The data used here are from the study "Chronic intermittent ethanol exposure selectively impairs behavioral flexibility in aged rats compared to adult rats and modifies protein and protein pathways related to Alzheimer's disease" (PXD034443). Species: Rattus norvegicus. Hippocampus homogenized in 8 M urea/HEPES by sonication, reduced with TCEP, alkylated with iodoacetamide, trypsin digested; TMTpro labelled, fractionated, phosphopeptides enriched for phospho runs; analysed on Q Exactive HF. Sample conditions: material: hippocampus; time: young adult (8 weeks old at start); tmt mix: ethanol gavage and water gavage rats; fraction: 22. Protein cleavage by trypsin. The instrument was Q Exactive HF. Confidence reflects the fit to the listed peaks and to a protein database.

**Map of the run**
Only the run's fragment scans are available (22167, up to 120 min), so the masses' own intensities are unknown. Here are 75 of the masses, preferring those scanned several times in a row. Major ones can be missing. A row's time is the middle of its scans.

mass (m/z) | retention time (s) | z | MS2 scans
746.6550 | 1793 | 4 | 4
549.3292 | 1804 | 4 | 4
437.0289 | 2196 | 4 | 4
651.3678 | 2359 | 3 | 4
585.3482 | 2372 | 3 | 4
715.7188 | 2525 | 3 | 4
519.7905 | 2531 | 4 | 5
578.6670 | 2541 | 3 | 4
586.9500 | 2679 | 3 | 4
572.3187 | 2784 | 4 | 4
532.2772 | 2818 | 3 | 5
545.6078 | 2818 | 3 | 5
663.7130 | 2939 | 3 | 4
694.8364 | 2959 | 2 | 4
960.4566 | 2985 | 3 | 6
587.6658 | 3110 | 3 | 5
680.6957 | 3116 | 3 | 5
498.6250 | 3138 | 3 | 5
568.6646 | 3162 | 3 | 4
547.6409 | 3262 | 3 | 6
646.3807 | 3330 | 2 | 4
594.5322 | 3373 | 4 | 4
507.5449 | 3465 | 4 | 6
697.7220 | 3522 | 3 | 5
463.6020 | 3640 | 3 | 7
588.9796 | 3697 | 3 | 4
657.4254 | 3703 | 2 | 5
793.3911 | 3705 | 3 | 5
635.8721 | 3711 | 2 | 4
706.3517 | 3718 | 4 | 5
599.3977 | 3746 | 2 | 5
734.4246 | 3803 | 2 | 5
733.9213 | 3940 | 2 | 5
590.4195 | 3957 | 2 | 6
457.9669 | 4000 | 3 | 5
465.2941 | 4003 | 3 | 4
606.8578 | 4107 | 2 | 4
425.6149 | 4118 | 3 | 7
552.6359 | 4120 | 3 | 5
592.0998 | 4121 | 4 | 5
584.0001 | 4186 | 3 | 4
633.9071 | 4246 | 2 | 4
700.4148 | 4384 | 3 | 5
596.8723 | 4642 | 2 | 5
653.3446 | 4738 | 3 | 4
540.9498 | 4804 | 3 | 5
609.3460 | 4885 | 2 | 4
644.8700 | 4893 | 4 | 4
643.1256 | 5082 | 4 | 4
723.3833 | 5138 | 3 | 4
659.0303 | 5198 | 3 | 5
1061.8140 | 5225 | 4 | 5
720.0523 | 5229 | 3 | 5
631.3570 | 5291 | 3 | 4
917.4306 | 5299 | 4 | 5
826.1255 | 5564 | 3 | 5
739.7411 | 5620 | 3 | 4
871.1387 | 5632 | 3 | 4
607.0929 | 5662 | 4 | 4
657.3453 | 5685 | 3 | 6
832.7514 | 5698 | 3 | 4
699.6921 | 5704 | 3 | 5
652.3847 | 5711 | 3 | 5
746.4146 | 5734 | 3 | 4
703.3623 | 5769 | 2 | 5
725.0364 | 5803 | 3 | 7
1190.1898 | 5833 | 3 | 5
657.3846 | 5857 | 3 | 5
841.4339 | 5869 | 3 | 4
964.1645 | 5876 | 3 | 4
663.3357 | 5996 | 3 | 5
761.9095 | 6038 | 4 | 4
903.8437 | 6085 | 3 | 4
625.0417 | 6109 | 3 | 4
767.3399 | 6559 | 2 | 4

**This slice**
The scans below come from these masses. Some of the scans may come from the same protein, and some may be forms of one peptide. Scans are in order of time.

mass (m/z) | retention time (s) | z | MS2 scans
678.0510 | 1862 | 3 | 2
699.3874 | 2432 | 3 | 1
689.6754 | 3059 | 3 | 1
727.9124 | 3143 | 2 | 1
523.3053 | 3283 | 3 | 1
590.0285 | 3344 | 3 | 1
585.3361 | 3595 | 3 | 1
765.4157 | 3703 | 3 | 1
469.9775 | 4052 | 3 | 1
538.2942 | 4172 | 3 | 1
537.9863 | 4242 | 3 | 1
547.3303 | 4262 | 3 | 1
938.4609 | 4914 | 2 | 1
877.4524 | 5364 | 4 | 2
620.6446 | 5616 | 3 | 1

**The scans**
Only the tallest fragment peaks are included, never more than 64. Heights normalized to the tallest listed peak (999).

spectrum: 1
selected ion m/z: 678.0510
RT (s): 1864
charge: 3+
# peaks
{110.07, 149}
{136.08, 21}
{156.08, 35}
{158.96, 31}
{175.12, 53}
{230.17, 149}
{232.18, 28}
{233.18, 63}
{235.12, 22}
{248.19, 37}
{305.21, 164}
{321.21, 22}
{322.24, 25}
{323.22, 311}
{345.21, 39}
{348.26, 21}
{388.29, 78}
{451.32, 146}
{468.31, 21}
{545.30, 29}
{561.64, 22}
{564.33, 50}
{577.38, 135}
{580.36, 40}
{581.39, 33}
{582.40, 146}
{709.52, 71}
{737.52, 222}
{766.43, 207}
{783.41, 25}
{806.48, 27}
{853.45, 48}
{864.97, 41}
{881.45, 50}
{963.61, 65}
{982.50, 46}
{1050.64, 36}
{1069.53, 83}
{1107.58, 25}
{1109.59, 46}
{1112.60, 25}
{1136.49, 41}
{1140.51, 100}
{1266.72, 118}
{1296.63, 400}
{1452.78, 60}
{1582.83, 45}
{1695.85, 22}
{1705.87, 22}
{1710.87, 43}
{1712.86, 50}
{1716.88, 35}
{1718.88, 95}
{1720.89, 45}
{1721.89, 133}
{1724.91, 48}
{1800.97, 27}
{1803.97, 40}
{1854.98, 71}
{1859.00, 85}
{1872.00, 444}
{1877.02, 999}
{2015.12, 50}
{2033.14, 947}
ID: [TMTpro]-K[TMTpro]PESTDGEEK[TMTpro]
Probability: 0.99
Not ruled out: n/a
Protein: E3 ubiquitin-protein ligase HERC2 (Herc2, A0A0G2JUC9)
Fragment assignments:
  305.21 cleaved tag
  451.32 y1
  580.36 y2
  709.52 a1
  737.52 b1
  766.43 y4
  881.45 y5
  963.61 b3
  982.50 y6
  1050.64 b4
  1069.53 y7
  1266.72 b6
  1452.78 b8

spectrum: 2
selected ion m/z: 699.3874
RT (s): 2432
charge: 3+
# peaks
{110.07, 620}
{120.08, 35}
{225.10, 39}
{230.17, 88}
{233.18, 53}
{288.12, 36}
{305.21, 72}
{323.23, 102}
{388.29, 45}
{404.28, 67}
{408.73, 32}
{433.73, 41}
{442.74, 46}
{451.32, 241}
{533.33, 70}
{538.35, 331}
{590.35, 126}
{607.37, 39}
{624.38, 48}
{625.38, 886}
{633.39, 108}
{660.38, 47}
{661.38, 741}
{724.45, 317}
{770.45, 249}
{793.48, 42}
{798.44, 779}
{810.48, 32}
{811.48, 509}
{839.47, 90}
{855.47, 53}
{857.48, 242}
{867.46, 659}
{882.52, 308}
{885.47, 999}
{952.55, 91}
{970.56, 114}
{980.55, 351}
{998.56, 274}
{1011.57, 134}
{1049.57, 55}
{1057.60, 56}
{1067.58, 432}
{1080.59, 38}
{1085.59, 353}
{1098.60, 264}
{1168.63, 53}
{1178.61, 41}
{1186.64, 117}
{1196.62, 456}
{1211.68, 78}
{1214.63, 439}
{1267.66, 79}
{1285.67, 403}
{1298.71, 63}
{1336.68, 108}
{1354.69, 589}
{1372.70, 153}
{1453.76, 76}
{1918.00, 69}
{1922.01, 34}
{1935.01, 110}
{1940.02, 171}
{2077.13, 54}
ID: [TMTpro]-VEGAHSLSEASVSSK[TMTpro]
Probability: 0.99
Not ruled out: n/a
Protein: ubiquitinyl hydrolase 1 (Otud4, A0ABK0LA32)
Fragment assignments:
  110.07 imm H
  225.10 HS internal
  288.12 SEA internal
  305.21 cleaved tag
  404.28 b1
  451.32 y1
  533.33 b2
  538.35 y2
  590.35 b3
  607.37 y3-H2O
  625.38 y3
  633.39 a4
  661.38 b4
  724.45 y4
  770.45 a5
  793.48 y5-H2O
  798.44 b5
  811.48 y5
  857.48 a6
  867.46 b6-H2O
  882.52 y6
  885.47 b6
  970.56 a7
  980.55 b7-H2O
  998.56 b7
  1011.57 y7
  1057.60 a8
  1067.58 b8-H2O
  1080.59 y8-H2O
  1085.59 b8
  1098.60 y8
  1186.64 a9
  1196.62 b9-H2O
  1211.68 y9
  1214.63 b9
  1267.66 b10-H2O
  1285.67 b10
  1298.71 y10
  1354.69 b11-H2O
  1372.70 b11
  1453.76 b12-H2O

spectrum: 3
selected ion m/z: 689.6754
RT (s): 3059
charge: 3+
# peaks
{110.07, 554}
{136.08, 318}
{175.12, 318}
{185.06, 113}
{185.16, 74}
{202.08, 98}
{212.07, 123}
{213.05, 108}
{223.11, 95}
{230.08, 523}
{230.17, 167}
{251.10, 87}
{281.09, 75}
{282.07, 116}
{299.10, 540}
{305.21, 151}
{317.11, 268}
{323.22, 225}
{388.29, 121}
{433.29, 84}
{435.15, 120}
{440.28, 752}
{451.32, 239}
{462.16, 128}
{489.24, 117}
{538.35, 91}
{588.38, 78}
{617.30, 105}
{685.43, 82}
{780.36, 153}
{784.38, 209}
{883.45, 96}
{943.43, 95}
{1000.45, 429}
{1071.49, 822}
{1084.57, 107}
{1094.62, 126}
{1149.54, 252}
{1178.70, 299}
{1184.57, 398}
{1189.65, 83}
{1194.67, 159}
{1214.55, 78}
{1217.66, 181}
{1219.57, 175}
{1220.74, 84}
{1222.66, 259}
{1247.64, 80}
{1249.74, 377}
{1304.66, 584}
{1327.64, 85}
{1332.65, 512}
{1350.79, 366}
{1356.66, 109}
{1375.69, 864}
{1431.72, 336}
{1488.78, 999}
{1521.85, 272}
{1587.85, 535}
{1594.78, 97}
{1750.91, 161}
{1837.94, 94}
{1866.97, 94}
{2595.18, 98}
ID: [TMTpro]-DNSYVIAGYYQANER
Probability: 0.99
Not ruled out: n/a
Protein: ER membrane protein complex subunit 8 (Emc8, Q5FVL2)
Fragment assignments:
  136.08 imm Y
  175.12 y1
  305.21 cleaved tag
  489.24 y4
  617.30 y5
  780.36 y6
  784.38 b4
  883.45 b5
  943.43 y7
  1000.45 y8
  1071.49 y9
  1184.57 y10

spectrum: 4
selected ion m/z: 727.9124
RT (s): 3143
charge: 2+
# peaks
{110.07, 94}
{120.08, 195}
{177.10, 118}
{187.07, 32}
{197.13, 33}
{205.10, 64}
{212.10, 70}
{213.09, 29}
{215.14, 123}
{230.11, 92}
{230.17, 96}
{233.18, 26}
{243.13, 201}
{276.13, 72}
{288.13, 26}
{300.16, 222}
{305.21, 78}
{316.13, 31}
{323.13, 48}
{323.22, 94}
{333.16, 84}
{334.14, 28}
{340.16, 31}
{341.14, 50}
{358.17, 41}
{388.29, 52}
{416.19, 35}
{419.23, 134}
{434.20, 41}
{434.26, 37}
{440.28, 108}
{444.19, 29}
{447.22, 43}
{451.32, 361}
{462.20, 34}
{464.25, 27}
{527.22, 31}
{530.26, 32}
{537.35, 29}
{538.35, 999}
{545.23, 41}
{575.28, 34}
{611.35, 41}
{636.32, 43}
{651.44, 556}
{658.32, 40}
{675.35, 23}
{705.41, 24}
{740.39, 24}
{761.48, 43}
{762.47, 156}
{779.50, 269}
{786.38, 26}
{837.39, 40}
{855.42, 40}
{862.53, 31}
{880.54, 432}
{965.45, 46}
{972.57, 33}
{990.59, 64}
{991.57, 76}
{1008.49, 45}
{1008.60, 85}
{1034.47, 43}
ID: LEGFQTQISK[TMTpro]
Probability: 0.99
Not ruled out: n/a
Protein: Proteasome activator complex subunit 1 (Psme1, Q63797)
Fragment assignments:
  120.08 imm F
  177.10 GF-CO internal
  187.07 EG internal
  205.10 GF internal
  212.10 QT-H2O internal
  215.14 a2
  230.11 QT internal
  243.13 b2
  276.13 FQ internal
  300.16 b3
  305.21 cleaved tag
  316.13 EGF-H2O internal
  333.16 GFQ internal
  334.14 EGF internal
  340.16 QTQ-H2O internal
  358.17 QTQ internal
  419.23 a4
  434.20 GFQT internal
  447.22 b4
  451.32 y1
  462.20 EGFQ internal
  538.35 y2
  575.28 b5
  651.44 y3
  658.32 b6-H2O
  761.48 y4-H2O
  762.47 y4-NH3
  779.50 y4
  786.38 b7-H2O
  862.53 y5-H2O
  880.54 y5
  990.59 y6-H2O
  991.57 y6-NH3
  1008.60 y6

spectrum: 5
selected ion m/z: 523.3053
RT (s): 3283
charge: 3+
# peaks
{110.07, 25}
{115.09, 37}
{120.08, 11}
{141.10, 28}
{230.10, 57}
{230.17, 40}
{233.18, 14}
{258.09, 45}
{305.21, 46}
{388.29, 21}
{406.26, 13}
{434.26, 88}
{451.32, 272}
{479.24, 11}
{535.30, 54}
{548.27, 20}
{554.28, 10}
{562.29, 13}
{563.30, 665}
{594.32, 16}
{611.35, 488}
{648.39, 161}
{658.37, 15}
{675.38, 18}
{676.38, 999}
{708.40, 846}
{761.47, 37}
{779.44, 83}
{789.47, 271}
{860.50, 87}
ID: [TMTpro]-EEIIAPC[Carbamidomethyl]K[TMTpro]
Probability: 0.99
Not ruled out: n/a
Protein: Rho-associated protein kinase 2 (Rock2, Q62868)
Fragment assignments:
  230.10 PC[Carbamidomethyl]-CO internal
  258.09 PC[Carbamidomethyl] internal
  305.21 cleaved tag
  406.26 a1
  434.26 b1
  451.32 y1
  535.30 a2
  563.30 b2
  594.32 y2-NH3
  611.35 y2
  648.39 a3
  658.37 b3-H2O
  676.38 b3
  708.40 y3
  761.47 a4
  779.44 y4
  789.47 b4
  860.50 b5

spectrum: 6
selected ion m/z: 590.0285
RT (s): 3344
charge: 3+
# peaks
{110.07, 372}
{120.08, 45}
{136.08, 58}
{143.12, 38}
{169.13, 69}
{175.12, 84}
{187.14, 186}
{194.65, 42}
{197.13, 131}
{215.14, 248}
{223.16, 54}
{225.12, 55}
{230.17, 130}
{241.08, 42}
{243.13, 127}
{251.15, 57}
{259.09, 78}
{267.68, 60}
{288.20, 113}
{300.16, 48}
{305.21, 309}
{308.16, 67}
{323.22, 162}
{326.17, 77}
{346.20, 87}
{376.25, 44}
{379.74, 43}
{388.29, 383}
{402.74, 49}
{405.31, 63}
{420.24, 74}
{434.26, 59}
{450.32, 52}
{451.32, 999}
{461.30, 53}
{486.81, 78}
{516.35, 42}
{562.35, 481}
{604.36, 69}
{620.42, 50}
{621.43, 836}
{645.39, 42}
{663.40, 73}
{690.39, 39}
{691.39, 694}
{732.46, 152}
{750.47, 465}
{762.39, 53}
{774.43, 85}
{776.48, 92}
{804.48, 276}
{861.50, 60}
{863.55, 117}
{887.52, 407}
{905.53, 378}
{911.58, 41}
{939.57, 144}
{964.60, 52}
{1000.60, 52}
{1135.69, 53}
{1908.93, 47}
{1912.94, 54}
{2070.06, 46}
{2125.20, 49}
ID: K[TMTpro]EELTLEGIK[TMTpro]
Probability: 0.95
Not ruled out: n/a
Protein: Eukaryotic initiation factor 4A-II (Eif4a2, Q5RKI1)
Fragment assignments:
  187.14 LT-CO internal
  197.13 LT-H2O internal
  215.14 LT internal
  225.12 EL-H2O internal
  241.08 EE-H2O internal
  243.13 EL internal
  259.09 EE internal
  300.16 LEG internal
  305.21 cleaved tag
  346.20 b3^2+
  402.74 b4^2+
  405.31 a1
  451.32 y1
  562.35 b2
  621.43 y3
  663.40 a3
  691.39 b3
  732.46 y4-H2O
  750.47 y4
  776.48 a4
  804.48 b4
  863.55 y5
  887.52 b5-H2O
  905.53 b5
  964.60 y6
  1000.60 b6-H2O

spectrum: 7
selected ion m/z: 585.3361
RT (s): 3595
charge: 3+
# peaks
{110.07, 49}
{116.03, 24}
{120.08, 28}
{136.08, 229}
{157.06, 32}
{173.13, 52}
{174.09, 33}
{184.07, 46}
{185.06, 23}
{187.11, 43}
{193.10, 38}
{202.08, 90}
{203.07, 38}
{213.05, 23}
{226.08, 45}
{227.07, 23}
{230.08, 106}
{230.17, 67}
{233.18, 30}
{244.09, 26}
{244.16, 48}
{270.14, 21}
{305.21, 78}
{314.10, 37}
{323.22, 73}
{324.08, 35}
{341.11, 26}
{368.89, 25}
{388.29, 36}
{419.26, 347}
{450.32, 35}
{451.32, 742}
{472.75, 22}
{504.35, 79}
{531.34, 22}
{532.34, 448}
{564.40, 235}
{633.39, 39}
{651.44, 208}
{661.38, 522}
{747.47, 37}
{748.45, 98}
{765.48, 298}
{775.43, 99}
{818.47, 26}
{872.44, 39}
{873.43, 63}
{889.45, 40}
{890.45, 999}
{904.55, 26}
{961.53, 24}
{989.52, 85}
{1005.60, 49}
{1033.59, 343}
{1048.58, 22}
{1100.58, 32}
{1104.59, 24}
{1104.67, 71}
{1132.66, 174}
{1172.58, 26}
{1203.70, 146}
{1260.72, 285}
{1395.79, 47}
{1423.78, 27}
ID: [TMTpro]-NLENDVNSLK[TMTpro]
Probability: 0.99
Not ruled out: n/a
Protein: Rho-associated protein kinase 2 (Rock2, Q62868)
Fragment assignments:
  174.09 NS-CO internal
  184.07 NS-H2O internal
  202.08 NS internal
  226.08 EN-H2O internal
  230.08 ND internal
  244.09 EN internal
  305.21 cleaved tag
  419.26 b1
  451.32 y1
  504.35 a2
  532.34 b2
  564.40 y2
  633.39 a3
  651.44 y3
  661.38 b3
  747.47 y4-H2O
  748.45 y4-NH3
  765.48 y4
  775.43 b4
  872.44 b5-H2O
  873.43 b5-NH3
  890.45 b5
  961.53 a6
  989.52 b6
  1172.58 b8-H2O

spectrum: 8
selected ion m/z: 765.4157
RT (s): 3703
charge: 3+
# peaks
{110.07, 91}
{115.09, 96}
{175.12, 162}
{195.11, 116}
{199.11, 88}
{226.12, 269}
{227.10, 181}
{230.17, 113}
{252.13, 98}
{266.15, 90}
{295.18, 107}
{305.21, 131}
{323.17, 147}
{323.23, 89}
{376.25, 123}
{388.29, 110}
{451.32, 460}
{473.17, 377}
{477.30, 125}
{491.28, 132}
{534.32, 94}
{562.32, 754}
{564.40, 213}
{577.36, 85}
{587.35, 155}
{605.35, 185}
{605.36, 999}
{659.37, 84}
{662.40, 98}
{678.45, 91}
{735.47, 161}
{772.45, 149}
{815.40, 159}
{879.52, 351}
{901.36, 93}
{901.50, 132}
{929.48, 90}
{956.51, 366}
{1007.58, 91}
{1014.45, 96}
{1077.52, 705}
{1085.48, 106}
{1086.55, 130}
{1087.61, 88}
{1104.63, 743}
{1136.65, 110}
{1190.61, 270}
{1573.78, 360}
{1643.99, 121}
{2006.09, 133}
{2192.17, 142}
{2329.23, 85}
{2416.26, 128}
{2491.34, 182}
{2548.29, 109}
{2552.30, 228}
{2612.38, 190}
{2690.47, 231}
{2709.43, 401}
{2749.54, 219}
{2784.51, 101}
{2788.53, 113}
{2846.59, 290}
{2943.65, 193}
ID: [TMTpro]-ATQPEMDLPQGSGNLK[TMTpro]
Probability: 0.99
Not ruled out: n/a
Protein: Sharpin (Sharpin, Q9EQL9)
Fragment assignments:
  305.21 cleaved tag
  376.25 b1
  451.32 y1
  473.17 PEMD internal
  477.30 b2
  564.40 y2
  577.36 a3
  587.35 b3-H2O
  605.36 b3
  678.45 y3
  735.47 y4
  879.52 y6
  1007.58 y7
  1077.52 b7
  1087.61 y8-NH3
  1104.63 y8
  1190.61 b8

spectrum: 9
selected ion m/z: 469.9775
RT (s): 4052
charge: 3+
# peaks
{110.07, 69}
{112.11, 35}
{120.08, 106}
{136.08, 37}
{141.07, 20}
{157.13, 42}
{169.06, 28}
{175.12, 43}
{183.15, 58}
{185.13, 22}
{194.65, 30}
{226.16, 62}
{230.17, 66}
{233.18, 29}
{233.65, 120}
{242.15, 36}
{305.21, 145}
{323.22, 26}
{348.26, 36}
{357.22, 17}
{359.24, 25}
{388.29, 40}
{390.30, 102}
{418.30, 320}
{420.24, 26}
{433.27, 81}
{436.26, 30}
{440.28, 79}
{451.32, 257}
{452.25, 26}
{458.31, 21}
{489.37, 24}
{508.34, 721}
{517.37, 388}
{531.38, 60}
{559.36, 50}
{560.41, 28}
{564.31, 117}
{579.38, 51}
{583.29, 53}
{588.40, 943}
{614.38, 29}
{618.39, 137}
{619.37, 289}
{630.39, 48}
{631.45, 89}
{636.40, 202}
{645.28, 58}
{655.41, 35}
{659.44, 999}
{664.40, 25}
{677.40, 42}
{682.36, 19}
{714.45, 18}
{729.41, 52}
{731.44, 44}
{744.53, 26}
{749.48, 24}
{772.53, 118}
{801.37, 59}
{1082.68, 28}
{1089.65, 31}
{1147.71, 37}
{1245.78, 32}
ID: [TMTpro]-LVAALQGK[TMTpro]
Probability: 0.99
Not ruled out: n/a
Protein: E3 ubiquitin-protein ligase HERC2 (Herc2, A0A0G2JUC9)
Fragment assignments:
  157.13 AL-CO internal
  185.13 AL internal
  226.16 y1^2+
  242.15 LQ internal
  305.21 cleaved tag
  390.30 a1
  418.30 b1
  451.32 y1
  489.37 a2
  508.34 y2
  517.37 b2
  560.41 a3
  588.40 b3
  618.39 y3-H2O
  619.37 y3-NH3
  631.45 a4
  636.40 y3
  659.44 b4
  744.53 a5
  749.48 y4
  772.53 b5

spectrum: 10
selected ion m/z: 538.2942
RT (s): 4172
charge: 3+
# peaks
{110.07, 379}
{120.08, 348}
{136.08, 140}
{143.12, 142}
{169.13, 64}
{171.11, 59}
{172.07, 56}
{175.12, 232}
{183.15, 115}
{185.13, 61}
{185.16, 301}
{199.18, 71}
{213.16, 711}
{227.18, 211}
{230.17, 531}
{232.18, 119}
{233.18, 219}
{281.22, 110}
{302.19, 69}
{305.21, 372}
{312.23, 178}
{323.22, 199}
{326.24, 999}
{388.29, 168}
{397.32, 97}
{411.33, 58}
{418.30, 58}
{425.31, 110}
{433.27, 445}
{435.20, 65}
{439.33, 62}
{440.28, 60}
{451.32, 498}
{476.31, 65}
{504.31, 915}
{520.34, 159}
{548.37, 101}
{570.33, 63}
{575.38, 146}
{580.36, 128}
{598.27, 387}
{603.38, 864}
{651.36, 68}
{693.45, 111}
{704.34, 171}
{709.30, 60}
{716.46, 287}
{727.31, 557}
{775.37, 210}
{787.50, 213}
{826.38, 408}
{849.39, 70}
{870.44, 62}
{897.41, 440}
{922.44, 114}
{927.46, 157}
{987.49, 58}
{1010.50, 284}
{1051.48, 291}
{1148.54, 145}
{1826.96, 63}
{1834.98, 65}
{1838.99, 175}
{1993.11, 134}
ID: [TMTpro]-QAVLAVEYMER
Probability: 0.99
Not ruled out: n/a
Protein: Matrilin-4 (Matn4_predicted, A6JX79)
Fragment assignments:
  136.08 imm Y
  175.12 y1
  305.21 cleaved tag
  433.27 b1
  435.20 y3
  476.31 a2
  504.31 b2
  575.38 a3
  598.27 y4
  603.38 b3
  709.30 y5-H2O
  716.46 b4
  727.31 y5
  787.50 b5
  826.38 y6
  897.41 y7
  1010.50 y8

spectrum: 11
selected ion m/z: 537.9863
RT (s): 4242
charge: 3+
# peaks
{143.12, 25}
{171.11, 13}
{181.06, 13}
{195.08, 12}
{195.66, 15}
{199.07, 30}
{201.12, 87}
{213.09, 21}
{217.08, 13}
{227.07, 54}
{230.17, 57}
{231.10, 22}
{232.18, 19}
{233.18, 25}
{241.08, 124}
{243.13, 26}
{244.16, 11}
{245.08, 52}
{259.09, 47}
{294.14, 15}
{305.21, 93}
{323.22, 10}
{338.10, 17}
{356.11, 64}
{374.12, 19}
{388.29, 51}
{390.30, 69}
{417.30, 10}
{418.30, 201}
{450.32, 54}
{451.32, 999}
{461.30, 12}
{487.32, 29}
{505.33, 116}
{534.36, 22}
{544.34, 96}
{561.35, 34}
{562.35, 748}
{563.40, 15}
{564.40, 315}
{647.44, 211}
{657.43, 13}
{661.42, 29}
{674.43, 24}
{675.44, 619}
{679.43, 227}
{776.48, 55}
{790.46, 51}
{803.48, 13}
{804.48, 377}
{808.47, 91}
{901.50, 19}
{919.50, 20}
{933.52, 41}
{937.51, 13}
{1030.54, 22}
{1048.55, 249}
ID: [TMTpro]-ISGLEEDLK[TMTpro]
Probability: 0.99
Not ruled out: n/a
Protein: Rho-associated protein kinase 2 (Rock2, Q62868)
Fragment assignments:
  143.12 GL-CO internal
  171.11 GL internal
  217.08 ED-CO internal
  227.07 ED-H2O internal
  231.10 EE-CO internal
  241.08 EE-H2O internal
  243.13 LE internal
  245.08 ED internal
  259.09 EE internal
  305.21 cleaved tag
  356.11 EED-H2O internal
  374.12 EED internal
  390.30 a1
  418.30 b1
  451.32 y1
  487.32 b2-H2O
  505.33 b2
  534.36 a3
  544.34 b3-H2O
  562.35 b3
  564.40 y2
  647.44 a4
  657.43 b4-H2O
  661.42 y3-H2O
  675.44 b4
  679.43 y3
  776.48 a5
  790.46 y4-H2O
  804.48 b5
  808.47 y4
  919.50 y5-H2O
  933.52 b6
  937.51 y5
  1030.54 b7-H2O
  1048.55 b7

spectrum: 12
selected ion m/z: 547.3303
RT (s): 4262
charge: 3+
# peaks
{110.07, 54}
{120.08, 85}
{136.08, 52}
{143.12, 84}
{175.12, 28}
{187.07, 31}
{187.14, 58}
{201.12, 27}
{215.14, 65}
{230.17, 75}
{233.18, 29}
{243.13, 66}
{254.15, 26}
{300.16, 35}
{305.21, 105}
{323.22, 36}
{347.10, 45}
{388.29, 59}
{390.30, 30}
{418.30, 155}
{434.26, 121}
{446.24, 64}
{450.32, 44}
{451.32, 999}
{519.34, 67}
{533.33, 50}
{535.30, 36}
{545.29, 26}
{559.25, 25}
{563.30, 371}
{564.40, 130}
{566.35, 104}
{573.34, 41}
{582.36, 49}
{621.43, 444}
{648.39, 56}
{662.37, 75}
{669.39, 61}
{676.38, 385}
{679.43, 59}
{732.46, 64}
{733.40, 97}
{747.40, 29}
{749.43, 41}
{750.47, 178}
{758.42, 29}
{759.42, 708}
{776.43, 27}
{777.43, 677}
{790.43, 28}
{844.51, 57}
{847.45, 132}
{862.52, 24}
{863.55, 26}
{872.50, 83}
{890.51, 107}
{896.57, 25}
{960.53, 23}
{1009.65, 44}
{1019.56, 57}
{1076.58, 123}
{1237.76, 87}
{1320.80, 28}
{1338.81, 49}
Compared with scan 6, this peptide measures about 128.09 Da lighter. Recurring here: scan 6's y1, y3, y4 and y5. Shifted by that mass: scan 6's b2 to 434.26 (b1 here), b3 to 563.30 (b2 here), b4 to 676.38 (b3 here), b5 to 777.43 (b4 here).
ID: [TMTpro]-EELTLEGIK[TMTpro]
Probability: 0.99
Not ruled out: n/a
Protein: Eukaryotic initiation factor 4A-II (Eif4a2, Q5RKI1)
Fragment assignments:
  187.07 EG internal
  187.14 LT-CO internal
  215.14 LT internal
  243.13 EL internal
  300.16 LEG internal
  305.21 cleaved tag
  434.26 b1
  451.32 y1
  535.30 a2
  545.29 b2-H2O
  563.30 b2
  564.40 y2
  621.43 y3
  648.39 a3
  676.38 b3
  732.46 y4-H2O
  749.43 a4
  750.47 y4
  759.42 b4-H2O
  777.43 b4
  862.52 a5
  863.55 y5
  872.50 b5-H2O
  890.51 b5
  1019.56 b6
  1076.58 b7

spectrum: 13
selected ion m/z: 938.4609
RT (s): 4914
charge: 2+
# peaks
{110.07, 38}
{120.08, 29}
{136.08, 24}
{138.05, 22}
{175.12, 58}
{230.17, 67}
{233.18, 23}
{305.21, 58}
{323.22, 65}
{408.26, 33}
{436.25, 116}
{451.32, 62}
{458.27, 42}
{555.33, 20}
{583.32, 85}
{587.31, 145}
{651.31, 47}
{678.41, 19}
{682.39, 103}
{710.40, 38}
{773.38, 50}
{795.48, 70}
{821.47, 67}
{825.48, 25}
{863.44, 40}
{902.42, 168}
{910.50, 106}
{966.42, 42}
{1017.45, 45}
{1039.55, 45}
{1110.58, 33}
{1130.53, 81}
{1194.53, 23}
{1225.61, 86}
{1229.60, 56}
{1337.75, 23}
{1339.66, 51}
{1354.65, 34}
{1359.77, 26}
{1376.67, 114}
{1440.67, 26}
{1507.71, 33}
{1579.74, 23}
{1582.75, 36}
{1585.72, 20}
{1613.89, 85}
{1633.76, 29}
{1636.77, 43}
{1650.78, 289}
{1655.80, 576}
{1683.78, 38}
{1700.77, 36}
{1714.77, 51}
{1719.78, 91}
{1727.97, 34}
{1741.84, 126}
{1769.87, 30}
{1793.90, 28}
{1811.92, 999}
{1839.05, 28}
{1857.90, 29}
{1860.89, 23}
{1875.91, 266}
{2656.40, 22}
ID: [TMTpro]-MFVLDEADEM[Oxidation]LSR
Probability: 0.99
Not ruled out: n/a
Protein: Eukaryotic initiation factor 4A-II (Eif4a2, Q5RKI1)
Fragment assignments:
  120.08 imm F
  175.12 y1
  305.21 cleaved tag
  408.26 a1
  436.25 b1
  458.27 y4-CH4SO
  555.33 a2
  583.32 b2
  587.31 y5-CH4SO
  651.31 y5
  682.39 b3
  773.38 y7-CH4SO
  795.48 b4
  902.42 y8-CH4SO
  910.50 b5
  966.42 y8
  1017.45 y9-CH4SO
  1039.55 b6
  1110.58 b7
  1130.53 y10-CH4SO
  1194.53 y10
  1225.61 b8
  1229.60 y11-CH4SO
  1354.65 b9
  1376.67 y12-CH4SO
  1440.67 y12
  1683.78 b12-H2O
  1875.91 p

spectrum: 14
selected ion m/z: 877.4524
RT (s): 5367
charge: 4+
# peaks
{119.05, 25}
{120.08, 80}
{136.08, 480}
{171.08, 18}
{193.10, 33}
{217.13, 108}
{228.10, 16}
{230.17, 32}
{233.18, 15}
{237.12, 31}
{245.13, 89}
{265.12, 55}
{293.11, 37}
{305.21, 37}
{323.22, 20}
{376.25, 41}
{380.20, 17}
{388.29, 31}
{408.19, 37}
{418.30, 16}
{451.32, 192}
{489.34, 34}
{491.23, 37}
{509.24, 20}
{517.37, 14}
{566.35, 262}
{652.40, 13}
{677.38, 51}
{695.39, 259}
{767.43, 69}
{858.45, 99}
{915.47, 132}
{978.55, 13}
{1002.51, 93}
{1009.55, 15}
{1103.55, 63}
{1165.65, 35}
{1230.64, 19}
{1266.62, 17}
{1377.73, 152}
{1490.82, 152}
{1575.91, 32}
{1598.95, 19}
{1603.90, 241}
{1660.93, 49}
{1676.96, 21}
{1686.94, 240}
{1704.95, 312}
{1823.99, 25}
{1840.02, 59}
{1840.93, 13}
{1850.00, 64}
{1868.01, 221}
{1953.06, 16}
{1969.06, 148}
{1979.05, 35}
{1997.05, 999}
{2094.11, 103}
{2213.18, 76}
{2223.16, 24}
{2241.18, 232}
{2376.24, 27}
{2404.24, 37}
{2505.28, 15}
ID: [TMTpro]-AIYDIERPDLITYEPFYTSGYEDK[TMTpro]
Probability: 0.99
Not ruled out: n/a
Protein: Actin-binding LIM protein 1 (Ablim1, A0A8I5Y6A1)
Fragment assignments:
  120.08 imm F
  136.08 imm Y
  217.13 PF-CO internal
  237.12 TY-CO internal
  245.13 PF internal
  265.12 TY internal
  293.11 YE internal
  305.21 cleaved tag
  376.25 b1
  408.19 PFY internal
  451.32 y1
  489.34 b2
  509.24 PFYT internal
  566.35 y2
  652.40 b3
  677.38 y3-H2O
  695.39 y3
  767.43 b4
  858.45 y4
  915.47 y5
  1002.51 y6
  1009.55 b6
  1103.55 y7
  1165.65 b7
  1266.62 y8
  1377.73 b9
  1490.82 b10
  1575.91 a11
  1603.90 b11
  1676.96 a12
  1686.94 b12-H2O
  1704.95 b12
  1840.02 a13
  1850.00 b13-H2O
  1868.01 b13
  1969.06 a14
  1979.05 b14-H2O
  1997.05 b14
  2094.11 b15
  2213.18 a16
  2223.16 b16-H2O
  2241.18 b16
  2376.24 a17
  2404.24 b17
  2505.28 b18

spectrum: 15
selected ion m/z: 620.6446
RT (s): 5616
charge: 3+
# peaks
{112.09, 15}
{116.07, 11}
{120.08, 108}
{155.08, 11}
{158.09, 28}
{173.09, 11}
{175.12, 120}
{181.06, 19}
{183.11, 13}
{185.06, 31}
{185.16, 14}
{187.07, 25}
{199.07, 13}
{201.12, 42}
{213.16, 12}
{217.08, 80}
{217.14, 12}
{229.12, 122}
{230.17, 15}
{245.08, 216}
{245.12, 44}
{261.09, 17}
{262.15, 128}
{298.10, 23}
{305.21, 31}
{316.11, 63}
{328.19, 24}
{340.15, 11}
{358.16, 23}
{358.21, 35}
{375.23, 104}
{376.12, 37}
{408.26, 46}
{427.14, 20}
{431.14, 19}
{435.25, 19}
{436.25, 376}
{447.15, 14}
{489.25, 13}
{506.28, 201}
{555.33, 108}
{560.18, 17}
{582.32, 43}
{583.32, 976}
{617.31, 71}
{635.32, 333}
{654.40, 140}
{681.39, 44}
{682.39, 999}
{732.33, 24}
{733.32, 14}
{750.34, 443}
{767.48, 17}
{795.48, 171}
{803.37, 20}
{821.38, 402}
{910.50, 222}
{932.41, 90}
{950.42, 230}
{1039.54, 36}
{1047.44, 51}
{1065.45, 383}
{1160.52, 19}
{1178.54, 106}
Relative to scan 13, the neutral mass is about 16.00 Da lighter. The peaks in common include scan 13's b1, b2, b3, b4, b5, b6 and y1. Moved by the same mass: that scan's y5 to 635.32, y8 to 950.42, y10 to 1178.54.
ID: [TMTpro]-MFVLDEADEMLSR
Probability: 0.99
Not ruled out: n/a
Protein: Eukaryotic initiation factor 4A-II (Eif4a2, Q5RKI1)
Fragment assignments:
  112.09 imm R-NH3
  120.08 imm F
  158.09 y1-NH3
  175.12 y1
  183.11 LS-H2O internal
  185.16 VL-CO internal
  187.07 AD internal
  201.12 LS internal
  213.16 VL internal
  217.08 DE-CO internal
  229.12 LD internal
  245.08 DE internal
  245.12 y2-NH3
  261.09 EM internal
  262.15 y2
  298.10 DEA-H2O internal
  305.21 cleaved tag
  316.11 DEA internal
  328.19 VLD internal
  340.15 LDE-H2O internal
  358.16 LDE internal
  358.21 y3-NH3
  375.23 y3
  376.12 DEM internal
  408.26 a1
  431.14 DEAD internal
  436.25 b1
  447.15 ADEM internal
  489.25 y4-NH3
  506.28 y4
  555.33 a2
  583.32 b2
  617.31 y5-H2O
  635.32 y5
  654.40 a3
  682.39 b3
  732.33 y6-H2O
  733.32 y6-NH3
  750.34 y6
  767.48 a4
  795.48 b4
  803.37 y7-H2O
  821.38 y7
  910.50 b5
  932.41 y8-H2O
  950.42 y8
  1039.54 b6
  1047.44 y9-H2O
  1065.45 y9
  1160.52 y10-H2O
  1178.54 y10

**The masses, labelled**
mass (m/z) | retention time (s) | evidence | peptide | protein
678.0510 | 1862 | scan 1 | [TMTpro]-K[TMTpro]PESTDGEEK[TMTpro] | Herc2
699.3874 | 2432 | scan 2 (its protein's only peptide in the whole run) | [TMTpro]-VEGAHSLSEASVSSK[TMTpro] | Otud4 (rests on one peptide)
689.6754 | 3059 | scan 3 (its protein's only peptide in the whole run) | [TMTpro]-DNSYVIAGYYQANER | Emc8 (rests on one peptide)
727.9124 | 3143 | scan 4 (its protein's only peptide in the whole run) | LEGFQTQISK[TMTpro] | Psme1 (rests on one peptide)
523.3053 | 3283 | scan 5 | [TMTpro]-EEIIAPC[Carbamidomethyl]K[TMTpro] | Rock2
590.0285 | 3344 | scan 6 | K[TMTpro]EELTLEGIK[TMTpro] | Eif4a2
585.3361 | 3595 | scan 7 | [TMTpro]-NLENDVNSLK[TMTpro] | Rock2
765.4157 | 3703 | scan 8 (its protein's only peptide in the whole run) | [TMTpro]-ATQPEMDLPQGSGNLK[TMTpro] | Sharpin (rests on one peptide)
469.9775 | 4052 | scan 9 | [TMTpro]-LVAALQGK[TMTpro] | Herc2
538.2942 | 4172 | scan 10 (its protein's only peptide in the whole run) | [TMTpro]-QAVLAVEYMER | Matrilin-4 (A6JX79) (rests on one peptide)
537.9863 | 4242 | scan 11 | [TMTpro]-ISGLEEDLK[TMTpro] | Rock2
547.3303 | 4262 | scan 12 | [TMTpro]-EELTLEGIK[TMTpro] | Eif4a2
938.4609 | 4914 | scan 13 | [TMTpro]-MFVLDEADEM[Oxidation]LSR | Eif4a2
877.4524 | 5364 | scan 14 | [TMTpro]-AIYDIERPDLITYEPFYTSGYEDK[TMTpro] | Ablim1
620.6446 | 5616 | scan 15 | [TMTpro]-MFVLDEADEMLSR | Eif4a2

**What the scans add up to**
- Scans 1 and 9: 2 peptides of E3 ubiquitin-protein ligase HERC2 (Herc2, A0A0G2JUC9). These scans cover residues 1563-1572 and 4296-4303 of its 4836 residues.
- Scans 5, 7 and 11: 3 peptides of Rho-associated protein kinase 2 (Rock2, Q62868). These scans cover residues 528-537, 648-656 and 1309-1316 of its 1388 residues.
- Scans 6, 12, 13 and 15: 3 peptides of Eukaryotic initiation factor 4A-II (Eif4a2, Q5RKI1). These scans cover residues 179-191 and 239-248 of its 407 residues.